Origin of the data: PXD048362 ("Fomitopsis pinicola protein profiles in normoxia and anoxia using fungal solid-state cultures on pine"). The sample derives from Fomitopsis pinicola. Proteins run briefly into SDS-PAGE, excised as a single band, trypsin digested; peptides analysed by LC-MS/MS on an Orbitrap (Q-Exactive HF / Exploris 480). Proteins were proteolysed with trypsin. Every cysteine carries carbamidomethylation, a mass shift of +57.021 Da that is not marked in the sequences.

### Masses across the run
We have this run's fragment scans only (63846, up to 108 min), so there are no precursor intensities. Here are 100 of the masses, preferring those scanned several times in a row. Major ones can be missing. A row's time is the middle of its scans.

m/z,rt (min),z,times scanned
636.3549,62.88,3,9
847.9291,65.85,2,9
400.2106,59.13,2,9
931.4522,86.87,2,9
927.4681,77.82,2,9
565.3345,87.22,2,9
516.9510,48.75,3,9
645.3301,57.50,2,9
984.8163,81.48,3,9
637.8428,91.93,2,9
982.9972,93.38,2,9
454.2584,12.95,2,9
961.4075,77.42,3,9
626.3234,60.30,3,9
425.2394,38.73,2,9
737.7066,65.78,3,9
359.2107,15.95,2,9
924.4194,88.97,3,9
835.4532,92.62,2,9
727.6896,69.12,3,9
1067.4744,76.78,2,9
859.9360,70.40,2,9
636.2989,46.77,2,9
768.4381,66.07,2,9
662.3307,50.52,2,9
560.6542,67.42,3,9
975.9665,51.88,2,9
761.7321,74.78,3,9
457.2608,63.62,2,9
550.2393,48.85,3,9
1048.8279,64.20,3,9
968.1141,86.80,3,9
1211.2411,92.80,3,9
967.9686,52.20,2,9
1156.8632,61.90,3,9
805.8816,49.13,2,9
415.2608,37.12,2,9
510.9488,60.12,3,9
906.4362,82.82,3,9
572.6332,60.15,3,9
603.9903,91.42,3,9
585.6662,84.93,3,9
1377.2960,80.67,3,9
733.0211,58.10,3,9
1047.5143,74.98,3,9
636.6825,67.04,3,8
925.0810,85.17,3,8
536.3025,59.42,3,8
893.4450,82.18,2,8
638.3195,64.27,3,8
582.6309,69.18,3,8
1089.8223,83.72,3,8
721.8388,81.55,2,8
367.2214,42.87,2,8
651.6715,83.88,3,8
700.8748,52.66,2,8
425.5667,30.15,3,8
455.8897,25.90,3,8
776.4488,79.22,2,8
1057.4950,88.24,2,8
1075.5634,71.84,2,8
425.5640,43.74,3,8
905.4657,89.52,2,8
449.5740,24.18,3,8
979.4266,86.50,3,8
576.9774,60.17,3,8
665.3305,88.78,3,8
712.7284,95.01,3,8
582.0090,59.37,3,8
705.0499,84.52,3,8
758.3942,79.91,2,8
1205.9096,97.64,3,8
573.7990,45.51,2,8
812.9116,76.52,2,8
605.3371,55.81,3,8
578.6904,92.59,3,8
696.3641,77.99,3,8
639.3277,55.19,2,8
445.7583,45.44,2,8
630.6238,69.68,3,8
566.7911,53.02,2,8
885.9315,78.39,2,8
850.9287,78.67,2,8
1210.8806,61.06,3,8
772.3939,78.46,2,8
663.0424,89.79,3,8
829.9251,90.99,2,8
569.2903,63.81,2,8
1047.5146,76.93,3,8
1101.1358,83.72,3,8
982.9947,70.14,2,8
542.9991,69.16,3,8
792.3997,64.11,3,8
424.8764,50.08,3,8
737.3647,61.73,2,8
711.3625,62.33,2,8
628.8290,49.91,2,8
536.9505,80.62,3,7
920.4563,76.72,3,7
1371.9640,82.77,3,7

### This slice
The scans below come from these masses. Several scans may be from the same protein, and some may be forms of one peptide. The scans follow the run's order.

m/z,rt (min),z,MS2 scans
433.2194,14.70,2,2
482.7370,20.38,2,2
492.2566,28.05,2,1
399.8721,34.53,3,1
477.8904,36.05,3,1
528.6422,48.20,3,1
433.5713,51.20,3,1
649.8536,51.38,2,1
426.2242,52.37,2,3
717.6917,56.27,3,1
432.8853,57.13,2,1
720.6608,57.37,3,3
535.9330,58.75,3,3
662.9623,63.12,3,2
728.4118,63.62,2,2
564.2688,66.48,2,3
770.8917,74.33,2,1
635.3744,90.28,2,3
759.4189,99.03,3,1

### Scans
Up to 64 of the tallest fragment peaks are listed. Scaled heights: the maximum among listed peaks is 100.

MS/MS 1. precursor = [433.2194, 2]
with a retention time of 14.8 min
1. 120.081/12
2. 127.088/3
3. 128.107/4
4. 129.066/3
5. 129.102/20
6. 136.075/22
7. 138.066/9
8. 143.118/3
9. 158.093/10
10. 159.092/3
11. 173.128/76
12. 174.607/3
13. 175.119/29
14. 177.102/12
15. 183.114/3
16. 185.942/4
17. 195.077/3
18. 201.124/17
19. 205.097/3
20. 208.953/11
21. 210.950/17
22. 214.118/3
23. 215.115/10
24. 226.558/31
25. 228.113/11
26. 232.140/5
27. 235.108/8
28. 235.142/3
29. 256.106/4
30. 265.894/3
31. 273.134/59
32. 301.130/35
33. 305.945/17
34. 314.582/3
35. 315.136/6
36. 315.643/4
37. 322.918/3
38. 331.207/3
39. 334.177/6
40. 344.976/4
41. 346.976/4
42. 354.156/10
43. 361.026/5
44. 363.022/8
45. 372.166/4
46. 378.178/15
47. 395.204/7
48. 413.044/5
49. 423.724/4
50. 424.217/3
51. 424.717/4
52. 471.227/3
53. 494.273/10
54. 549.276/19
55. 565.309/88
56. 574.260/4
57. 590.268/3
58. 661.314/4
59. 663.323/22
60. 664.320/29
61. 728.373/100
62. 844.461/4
Assigned peaks: 728.373 y6 | 565.309 y5 | 273.134 a2 | 301.130 b2 | 175.119 y1 | 136.075 imm Y | 378.178 y3-17 | 158.093 y1-17 | 494.273 y4 | 354.156 b3-18 | 215.115 y2-17 | 235.108 internal-YA | 395.204 y3 | 334.177 internal-YAV | 232.140 y2 | 372.166 b3 | 424.217 parent-18^2+
Match: HYAVYGR
Est. probability: 0.99

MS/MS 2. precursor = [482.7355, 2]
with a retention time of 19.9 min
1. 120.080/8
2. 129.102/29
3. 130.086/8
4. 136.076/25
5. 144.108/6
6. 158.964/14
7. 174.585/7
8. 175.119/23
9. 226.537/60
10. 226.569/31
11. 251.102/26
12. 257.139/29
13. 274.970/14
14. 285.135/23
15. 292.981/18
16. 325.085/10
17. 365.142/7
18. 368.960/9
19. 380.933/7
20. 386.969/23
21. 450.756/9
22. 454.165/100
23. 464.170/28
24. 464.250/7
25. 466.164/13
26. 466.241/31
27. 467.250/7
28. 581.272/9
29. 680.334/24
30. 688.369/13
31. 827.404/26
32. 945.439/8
Assigned peaks: 466.241 y4 | 257.139 a2 | 827.404 y7 | 136.076 imm Y | 680.334 y6 | 285.135 b2 | 175.119 y1 | 581.272 y5 | 120.080 imm F
Match: HFVDAYGR
Est. probability: 0.99

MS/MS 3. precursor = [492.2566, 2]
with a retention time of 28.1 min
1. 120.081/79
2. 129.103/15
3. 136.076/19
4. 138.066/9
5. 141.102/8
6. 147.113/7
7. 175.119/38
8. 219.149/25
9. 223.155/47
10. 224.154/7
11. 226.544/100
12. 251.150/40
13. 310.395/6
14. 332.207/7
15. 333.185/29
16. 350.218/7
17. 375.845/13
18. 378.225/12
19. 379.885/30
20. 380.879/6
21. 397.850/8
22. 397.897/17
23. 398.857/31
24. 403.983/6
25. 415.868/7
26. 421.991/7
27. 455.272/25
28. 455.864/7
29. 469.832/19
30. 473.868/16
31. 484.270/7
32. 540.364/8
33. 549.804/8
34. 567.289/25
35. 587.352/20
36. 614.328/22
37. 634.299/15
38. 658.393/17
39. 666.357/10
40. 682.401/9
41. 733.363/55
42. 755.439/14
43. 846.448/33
Assigned peaks: 733.363 y6 | 223.155 a2 | 251.150 b2 | 175.119 y1 | 846.448 y7 | 333.185 y3 | 634.299 y5 | 350.218 b3 | 332.207 b3-18
Match: HLVWDTGR
Est. probability: 0.99
Probable co-eluting peptide: RLANINQVYTQR (3+), giving 455.272 b4 | 567.289 y4 | 666.357 y5 | 682.401 b6

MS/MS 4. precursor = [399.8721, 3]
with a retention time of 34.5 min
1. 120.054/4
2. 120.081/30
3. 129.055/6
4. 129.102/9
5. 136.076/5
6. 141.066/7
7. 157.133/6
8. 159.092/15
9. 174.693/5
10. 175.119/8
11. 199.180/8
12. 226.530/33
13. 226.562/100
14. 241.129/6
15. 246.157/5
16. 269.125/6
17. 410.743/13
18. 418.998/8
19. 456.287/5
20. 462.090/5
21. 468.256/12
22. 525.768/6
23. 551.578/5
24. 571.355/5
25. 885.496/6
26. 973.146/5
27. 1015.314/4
Assigned peaks: 120.081 imm F | 410.743 y7^2+ | 468.256 y8^2+ | 175.119 y1 | 525.768 y9^2+
Match: FDDGSRVVFR
Est. probability: 0.90

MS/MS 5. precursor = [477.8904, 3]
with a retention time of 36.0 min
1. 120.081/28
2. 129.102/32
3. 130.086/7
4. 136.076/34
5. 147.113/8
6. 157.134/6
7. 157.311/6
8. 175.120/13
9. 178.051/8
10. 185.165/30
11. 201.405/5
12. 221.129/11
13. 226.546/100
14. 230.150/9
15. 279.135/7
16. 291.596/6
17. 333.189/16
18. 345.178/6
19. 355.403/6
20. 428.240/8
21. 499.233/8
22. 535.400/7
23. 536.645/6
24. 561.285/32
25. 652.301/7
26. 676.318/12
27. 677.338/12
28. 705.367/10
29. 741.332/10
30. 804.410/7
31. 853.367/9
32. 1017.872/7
Assigned peaks: 136.076 imm Y | 561.285 y5 | 120.081 imm F | 333.189 y3 | 175.120 y1 | 676.318 y6 | 853.367 b7-18 | 804.410 y7 | 345.178 internal-TKD
Match: ESYFTKDPMTGR
Est. probability: 0.90

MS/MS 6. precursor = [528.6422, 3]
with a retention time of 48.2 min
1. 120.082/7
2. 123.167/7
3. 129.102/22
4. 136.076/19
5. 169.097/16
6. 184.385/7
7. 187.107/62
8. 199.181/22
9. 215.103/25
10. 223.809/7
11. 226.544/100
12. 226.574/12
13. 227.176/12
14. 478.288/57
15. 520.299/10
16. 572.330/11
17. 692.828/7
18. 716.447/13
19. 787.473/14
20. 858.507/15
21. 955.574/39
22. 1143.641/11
Assigned peaks: 187.107 a2 | 478.288 y9^2+ | 955.574 y9 | 215.103 b2 | 129.102 y1-18 | 199.181 internal-IL-28 | 169.097 internal-PA | 858.507 y8 | 787.473 y7 | 716.447 y6 | 227.176 internal-IL | 572.330 y11^2+ | 1143.641 y11 | 520.299 y10-17^2+
Match: DVILSTPAASNVIRK
Est. probability: 0.90

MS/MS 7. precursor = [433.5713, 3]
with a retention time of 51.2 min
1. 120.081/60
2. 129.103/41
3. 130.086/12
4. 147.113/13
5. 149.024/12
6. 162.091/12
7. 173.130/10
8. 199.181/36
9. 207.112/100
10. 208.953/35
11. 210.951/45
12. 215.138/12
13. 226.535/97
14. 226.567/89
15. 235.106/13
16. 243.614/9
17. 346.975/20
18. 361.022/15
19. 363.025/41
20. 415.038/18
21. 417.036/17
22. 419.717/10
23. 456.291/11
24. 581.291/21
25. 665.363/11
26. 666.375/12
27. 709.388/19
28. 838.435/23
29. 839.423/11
Assigned peaks: 207.112 a2 | 120.081 imm F | 129.103 y1-18 | 838.435 y7 | 581.291 y5 | 709.388 y6 | 147.113 y1 | 235.106 b2 | 130.086 y1-17 | 419.717 y7^2+
Match: SFLLEKADTFK
Est. probability: 0.99

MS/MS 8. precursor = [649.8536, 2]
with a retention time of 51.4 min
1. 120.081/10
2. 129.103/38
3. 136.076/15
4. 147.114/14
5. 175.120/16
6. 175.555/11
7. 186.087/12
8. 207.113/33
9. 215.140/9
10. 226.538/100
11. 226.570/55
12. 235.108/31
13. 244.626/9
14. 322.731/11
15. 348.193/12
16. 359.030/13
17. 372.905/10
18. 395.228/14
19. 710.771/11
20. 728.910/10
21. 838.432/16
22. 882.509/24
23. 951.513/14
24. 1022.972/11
The same neutral mass as scan 7, in a different charge state and at about the same time. The peaks in common include that scan's b2, y1 and y7.
Assigned peaks: 129.103 y1-18 | 207.113 a2 | 235.108 b2 | 838.432 y7 | 147.114 y1 | 395.228 y3 | 951.513 y8 | 348.193 b3 | 120.081 imm F
Match: SFLLEKADTFK
Est. probability: 0.99

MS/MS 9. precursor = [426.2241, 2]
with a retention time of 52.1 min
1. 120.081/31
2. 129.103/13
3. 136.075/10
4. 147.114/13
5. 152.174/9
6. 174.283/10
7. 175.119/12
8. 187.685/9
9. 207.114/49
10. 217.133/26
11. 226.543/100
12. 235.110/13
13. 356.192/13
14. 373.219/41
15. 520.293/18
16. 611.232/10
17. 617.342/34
Assigned peaks: 207.114 a2 | 373.219 y3 | 617.342 y5 | 120.081 imm F | 520.293 y4 | 235.110 b2 | 356.192 y3-17 | 175.119 y1
Match: SFPFPTR
Est. probability: 0.95

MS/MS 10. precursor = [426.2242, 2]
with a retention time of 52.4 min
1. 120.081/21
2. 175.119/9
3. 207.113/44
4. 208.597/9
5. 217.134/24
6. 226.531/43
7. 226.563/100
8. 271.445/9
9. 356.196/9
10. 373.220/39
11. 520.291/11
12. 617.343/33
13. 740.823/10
Same precursor as scan 9 and at about the same time. Recurring here: scan 9's y1, y3, y4 and y5.
Assigned peaks: 207.113 a2 | 373.220 y3 | 617.343 y5 | 120.081 imm F | 520.291 y4 | 175.119 y1 | 356.196 y3-17
Match: SFPFPTR
Est. probability: 0.99

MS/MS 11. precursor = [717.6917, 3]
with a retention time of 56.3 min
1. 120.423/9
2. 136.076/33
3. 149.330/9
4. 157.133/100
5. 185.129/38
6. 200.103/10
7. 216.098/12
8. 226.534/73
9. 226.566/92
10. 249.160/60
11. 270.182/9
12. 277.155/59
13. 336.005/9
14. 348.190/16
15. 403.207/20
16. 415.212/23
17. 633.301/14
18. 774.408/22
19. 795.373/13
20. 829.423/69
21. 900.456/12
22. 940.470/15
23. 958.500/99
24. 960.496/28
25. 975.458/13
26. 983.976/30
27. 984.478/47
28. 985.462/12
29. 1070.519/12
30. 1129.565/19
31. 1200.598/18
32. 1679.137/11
Assigned peaks: 157.133 a2 | 829.423 y8 | 984.478 y10-17 | 185.129 b2 | 983.976 y19^2+ | 415.212 y8^2+ | 403.207 y4 | 1129.565 y11 | 1200.598 y12 | 940.470 y18^2+ | 975.458 y19-17^2+ | 216.098 internal-SGA | 900.456 y9 | 200.103 internal-AQ
Match: ALSGAWLDHAQTAPTLDNGGR
Est. probability: 0.90

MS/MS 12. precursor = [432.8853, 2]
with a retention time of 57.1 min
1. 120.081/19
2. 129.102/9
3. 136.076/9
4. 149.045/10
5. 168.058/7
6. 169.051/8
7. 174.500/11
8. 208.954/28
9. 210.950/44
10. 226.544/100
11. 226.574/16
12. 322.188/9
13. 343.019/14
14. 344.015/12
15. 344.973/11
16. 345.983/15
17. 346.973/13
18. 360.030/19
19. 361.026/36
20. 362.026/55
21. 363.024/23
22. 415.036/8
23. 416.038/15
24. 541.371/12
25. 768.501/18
Assigned peaks: no assignments
Match: unknown

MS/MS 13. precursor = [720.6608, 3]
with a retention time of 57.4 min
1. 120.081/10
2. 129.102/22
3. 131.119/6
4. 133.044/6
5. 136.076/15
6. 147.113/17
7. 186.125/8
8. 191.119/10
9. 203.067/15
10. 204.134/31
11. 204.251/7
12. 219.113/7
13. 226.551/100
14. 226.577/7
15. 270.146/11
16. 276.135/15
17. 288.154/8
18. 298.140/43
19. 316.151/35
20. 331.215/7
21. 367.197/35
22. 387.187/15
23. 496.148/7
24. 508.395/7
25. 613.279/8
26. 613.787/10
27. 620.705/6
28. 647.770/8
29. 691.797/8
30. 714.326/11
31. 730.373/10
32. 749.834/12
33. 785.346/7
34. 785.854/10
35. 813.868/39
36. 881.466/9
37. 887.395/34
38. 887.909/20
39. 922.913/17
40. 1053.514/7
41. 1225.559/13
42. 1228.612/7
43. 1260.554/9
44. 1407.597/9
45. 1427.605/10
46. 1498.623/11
Assigned peaks: 298.140 b3-18 | 813.868 y16^2+ | 316.151 b3 | 367.197 y3 | 887.395 y17^2+ | 204.134 y2 | 129.102 y1-18 | 147.113 y1 | 922.913 y18^2+ | 276.135 internal-AFG | 387.187 b4 | 136.076 imm Y | 203.067 b2 | 1225.559 y11 | 749.834 y14^2+ | 613.787 y11^2+ isotope | 120.081 imm F | 191.119 internal-AF-28 | 1427.605 y13 | 785.854 y15^2+ isotope | 881.466 y7 | 613.279 y11^2+ | 288.154 a3 | 186.125 y2-18 | 1053.514 y9 | 785.346 y15^2+ | 219.113 internal-AF
Match: DSIAFGAASDGDGDRNMIYGK
Est. probability: 0.99

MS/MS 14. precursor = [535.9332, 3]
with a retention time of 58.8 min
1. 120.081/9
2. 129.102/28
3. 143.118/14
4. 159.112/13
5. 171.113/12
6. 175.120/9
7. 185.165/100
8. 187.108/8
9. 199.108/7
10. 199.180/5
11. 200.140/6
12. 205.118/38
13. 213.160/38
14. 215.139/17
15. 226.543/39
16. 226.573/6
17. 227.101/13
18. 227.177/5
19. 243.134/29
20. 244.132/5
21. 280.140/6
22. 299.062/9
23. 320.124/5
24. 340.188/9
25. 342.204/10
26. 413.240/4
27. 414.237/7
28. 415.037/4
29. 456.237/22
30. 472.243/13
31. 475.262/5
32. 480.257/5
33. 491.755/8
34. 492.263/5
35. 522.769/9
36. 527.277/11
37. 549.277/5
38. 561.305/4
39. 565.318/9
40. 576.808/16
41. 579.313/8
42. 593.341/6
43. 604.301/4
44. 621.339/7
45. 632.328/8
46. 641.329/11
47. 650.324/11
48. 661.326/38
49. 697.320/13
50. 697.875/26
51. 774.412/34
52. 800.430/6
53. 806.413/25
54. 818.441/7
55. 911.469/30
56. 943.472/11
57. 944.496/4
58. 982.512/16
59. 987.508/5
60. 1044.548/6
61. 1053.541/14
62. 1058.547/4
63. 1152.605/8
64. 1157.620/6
Assigned peaks: 185.165 a2 | 213.160 b2 | 806.413 y8 | 472.243 y9^2+ | 697.320 y13^2+ | 650.324 y6 | 943.472 y9 | 175.120 y1 | 120.081 imm F | 492.263 y4 | 320.124 internal-FDG | 475.262 b4 | 549.277 y5
Match: VLFDGMHGVTGPYGR
Est. probability: 0.99
Probable co-eluting peptide: VAKDFKEPEILESV (3+), giving 171.113 b2 | 205.118 y2 | 414.237 b4 | 561.305 b5 | 818.441 b7 | 1157.620 b10

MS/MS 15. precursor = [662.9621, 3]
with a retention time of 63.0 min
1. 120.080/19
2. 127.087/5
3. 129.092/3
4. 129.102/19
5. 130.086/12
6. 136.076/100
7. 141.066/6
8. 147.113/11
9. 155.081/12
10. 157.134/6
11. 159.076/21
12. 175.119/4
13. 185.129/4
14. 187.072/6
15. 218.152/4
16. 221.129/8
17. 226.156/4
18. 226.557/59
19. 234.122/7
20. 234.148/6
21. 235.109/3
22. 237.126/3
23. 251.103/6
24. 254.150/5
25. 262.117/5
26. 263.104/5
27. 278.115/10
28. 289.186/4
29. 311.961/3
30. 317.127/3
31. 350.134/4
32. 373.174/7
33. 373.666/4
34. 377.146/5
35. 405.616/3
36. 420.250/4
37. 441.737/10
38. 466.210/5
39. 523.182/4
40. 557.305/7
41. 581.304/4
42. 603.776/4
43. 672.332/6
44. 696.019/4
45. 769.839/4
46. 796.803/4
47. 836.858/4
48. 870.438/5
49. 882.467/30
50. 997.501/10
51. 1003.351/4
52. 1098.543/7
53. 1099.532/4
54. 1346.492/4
Assigned peaks: 136.076 imm Y | 882.467 y8 | 159.076 a2 | 129.102 y1-18 | 120.080 imm F | 130.086 y1-17 | 147.113 y1 | 278.115 internal-YN | 997.501 y9 | 441.737 y8^2+ | 234.122 internal-NF-28 | 1098.543 y10 | 557.305 y5 | 672.332 y6 | 187.072 b2 | 234.148 y2 | 377.146 internal-NFD | 262.117 internal-NF | 263.104 internal-FD | 420.250 y4 | 350.134 b3 | 235.109 internal-AY
Match: DAYNFDYTDPIDHSVSK
Est. probability: 0.99

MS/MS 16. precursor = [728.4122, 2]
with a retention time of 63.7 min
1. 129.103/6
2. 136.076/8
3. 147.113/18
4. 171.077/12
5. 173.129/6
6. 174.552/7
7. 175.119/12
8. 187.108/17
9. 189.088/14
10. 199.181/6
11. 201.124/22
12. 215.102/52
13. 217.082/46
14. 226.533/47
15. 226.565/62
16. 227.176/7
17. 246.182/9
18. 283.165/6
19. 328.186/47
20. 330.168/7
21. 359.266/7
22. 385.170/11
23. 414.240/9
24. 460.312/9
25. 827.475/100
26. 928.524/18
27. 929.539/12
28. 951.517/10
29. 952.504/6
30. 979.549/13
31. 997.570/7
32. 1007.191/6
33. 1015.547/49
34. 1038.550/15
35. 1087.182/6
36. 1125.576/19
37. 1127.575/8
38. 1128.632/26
Against scan 6, the neutral mass is about 128.09 Da lighter. Recurring here: that scan's b2. Moved by the same mass, divided by the ion's charge: that scan's y9 to 827.475 (y8 here), y9^2+ to 414.240 (y8^2+ here), y11 to 1015.547 (y10 here).
Assigned peaks: 827.475 y8 | 215.102 b2 | 1015.547 y10 | 328.186 b3 | 1128.632 y11 | 201.124 internal-LS | 928.524 y9 | 187.108 a2 | 189.088 internal-ST | 171.077 internal-ST-18 | 175.119 y1 | 414.240 y8^2+ | 227.176 internal-IL | 173.129 internal-LS-28 | 199.181 internal-IL-28
Match: DVILSTPAASNVIR
Est. probability: 0.90

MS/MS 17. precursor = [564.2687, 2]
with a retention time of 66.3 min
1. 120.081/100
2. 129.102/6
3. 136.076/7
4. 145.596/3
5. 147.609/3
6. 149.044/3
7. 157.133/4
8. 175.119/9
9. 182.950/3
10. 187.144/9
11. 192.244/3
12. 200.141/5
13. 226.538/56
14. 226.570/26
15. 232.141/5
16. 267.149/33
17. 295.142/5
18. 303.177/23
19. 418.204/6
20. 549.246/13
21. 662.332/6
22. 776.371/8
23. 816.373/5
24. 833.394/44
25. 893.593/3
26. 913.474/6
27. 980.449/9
Assigned peaks: 120.081 imm F | 833.394 y8 | 267.149 a2 | 303.177 y3 | 549.246 y5 | 175.119 y1 | 980.449 y9 | 776.371 y7 | 662.332 y6 | 418.204 y4 | 232.141 y2 | 295.142 b2 | 816.373 y8-17
Match: FFGNLMDAGR
Est. probability: 0.99

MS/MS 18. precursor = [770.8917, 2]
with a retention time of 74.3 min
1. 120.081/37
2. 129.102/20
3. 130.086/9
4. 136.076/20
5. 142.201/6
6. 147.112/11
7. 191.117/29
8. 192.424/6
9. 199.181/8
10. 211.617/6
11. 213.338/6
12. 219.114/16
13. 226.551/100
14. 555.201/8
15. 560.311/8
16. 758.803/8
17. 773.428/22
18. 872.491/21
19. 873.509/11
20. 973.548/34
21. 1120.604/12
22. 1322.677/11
Assigned peaks: 120.081 imm F | 973.548 y9 | 191.117 a2 | 773.428 y7 | 872.491 y8 | 219.114 b2 | 1120.604 y10 | 1322.677 y12 | 560.311 y5
Match: AFSDFTVNVQGLSR
Est. probability: 0.90

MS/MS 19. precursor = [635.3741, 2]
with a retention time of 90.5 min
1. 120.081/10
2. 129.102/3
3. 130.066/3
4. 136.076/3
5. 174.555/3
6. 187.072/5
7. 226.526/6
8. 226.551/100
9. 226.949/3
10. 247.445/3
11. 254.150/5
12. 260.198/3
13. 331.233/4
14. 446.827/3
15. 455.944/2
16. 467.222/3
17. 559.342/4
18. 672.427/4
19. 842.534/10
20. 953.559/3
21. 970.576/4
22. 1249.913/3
Assigned peaks: 842.534 y8 | 187.072 b2 | 672.427 y6 | 559.342 y5 | 970.576 y9 | 331.233 y3 | 129.102 y1-18 | 467.222 b5-18 | 260.198 y2 | 953.559 y9-17
Match: EGLQGLIEVALK
Est. probability: 0.99

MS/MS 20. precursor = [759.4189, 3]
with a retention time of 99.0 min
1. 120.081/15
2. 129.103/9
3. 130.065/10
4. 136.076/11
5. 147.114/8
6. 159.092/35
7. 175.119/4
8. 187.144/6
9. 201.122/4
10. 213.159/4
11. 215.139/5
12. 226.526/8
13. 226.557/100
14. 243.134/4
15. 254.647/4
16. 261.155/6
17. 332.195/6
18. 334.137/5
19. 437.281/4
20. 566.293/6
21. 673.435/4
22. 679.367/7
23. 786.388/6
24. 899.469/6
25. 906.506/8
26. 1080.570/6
Assigned peaks: 159.092 imm W | 136.076 imm Y | 129.103 y1-18 | 906.506 y8 | 147.114 y1 | 679.367 y6 | 899.469 b8 | 566.293 y5 | 332.195 y3 | 261.155 y2 | 786.388 b7
Match: EKDGVWAIVAWLNILAYANK isolated at M+2
Est. probability: 0.90

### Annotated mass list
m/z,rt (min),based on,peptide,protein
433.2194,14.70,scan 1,HYAVYGR,"phosphoglucomutase (alpha-D-glucose-1,6-bisphosphate-dependent) (S8EFE5)"
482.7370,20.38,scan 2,HFVDAYGR,Glycoside hydrolase family 5 C-terminal domain-containing protein (S8FUX8)
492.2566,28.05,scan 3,HLVWDTGR,Succinate dehydrogenase cytochrome b560 subunit (S8G691)
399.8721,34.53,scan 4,FDDGSRVVFR,"phosphoglucomutase (alpha-D-glucose-1,6-bisphosphate-dependent) (S8EFE5)"
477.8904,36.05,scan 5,ESYFTKDPMTGR,Glycoside hydrolase family 5 C-terminal domain-containing protein (S8FUX8)
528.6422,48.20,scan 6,DVILSTPAASNVIRK,"phosphoglucomutase (alpha-D-glucose-1,6-bisphosphate-dependent) (S8EFE5)"
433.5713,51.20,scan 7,SFLLEKADTFK,"phosphoglucomutase (alpha-D-glucose-1,6-bisphosphate-dependent) (S8EFE5)"
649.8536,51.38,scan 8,SFLLEKADTFK,"phosphoglucomutase (alpha-D-glucose-1,6-bisphosphate-dependent) (S8EFE5)"
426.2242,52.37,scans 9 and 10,SFPFPTR,Glycoside hydrolase family 5 C-terminal domain-containing protein (S8FUX8)
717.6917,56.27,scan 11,ALSGAWLDHAQTAPTLDNGGR,Glycoside hydrolase family 5 C-terminal domain-containing protein (S8FUX8)
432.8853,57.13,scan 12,unknown,-
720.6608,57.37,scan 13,DSIAFGAASDGDGDRNMIYGK,"phosphoglucomutase (alpha-D-glucose-1,6-bisphosphate-dependent) (S8EFE5)"
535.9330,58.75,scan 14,VLFDGMHGVTGPYGR,"phosphoglucomutase (alpha-D-glucose-1,6-bisphosphate-dependent) (S8EFE5)"
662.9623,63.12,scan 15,DAYNFDYTDPIDHSVSK,"phosphoglucomutase (alpha-D-glucose-1,6-bisphosphate-dependent) (S8EFE5)"
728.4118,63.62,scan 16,DVILSTPAASNVIR,"phosphoglucomutase (alpha-D-glucose-1,6-bisphosphate-dependent) (S8EFE5)"
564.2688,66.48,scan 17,FFGNLMDAGR,"phosphoglucomutase (alpha-D-glucose-1,6-bisphosphate-dependent) (S8EFE5)"
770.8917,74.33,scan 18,AFSDFTVNVQGLSR,Glycoside hydrolase family 5 C-terminal domain-containing protein (S8FUX8)
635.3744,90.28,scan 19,EGLQGLIEVALK,"phosphoglucomutase (alpha-D-glucose-1,6-bisphosphate-dependent) (S8EFE5)"
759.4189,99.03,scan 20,EKDGVWAIVAWLNILAYANK isolated at M+2,"phosphoglucomutase (alpha-D-glucose-1,6-bisphosphate-dependent) (S8EFE5)"

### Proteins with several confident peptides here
- Scans 1, 4, 6, 7, 8, 13, 14, 15, 16, 17, 19 and 20: 11 peptides of phosphoglucomutase (alpha-D-glucose-1,6-bisphosphate-dependent) (FOMPIDRAFT_1022996, S8EFE5, Fomitopsis schrenkii). These scans cover residues 88-102, 201-226, 271-291, 353-362, 380-399, 415-421, 471-487, 495-504 and 538-549 of its 566 residues.
- Scans 2, 5, 9, 10, 11 and 18: 5 peptides of Glycoside hydrolase family 5 C-terminal domain-containing protein (FOMPIDRAFT_151051, S8FUX8, Fomitopsis schrenkii). These scans cover residues 66-73, 346-352, 399-410, 479-492 and 604-624 of its 787 residues.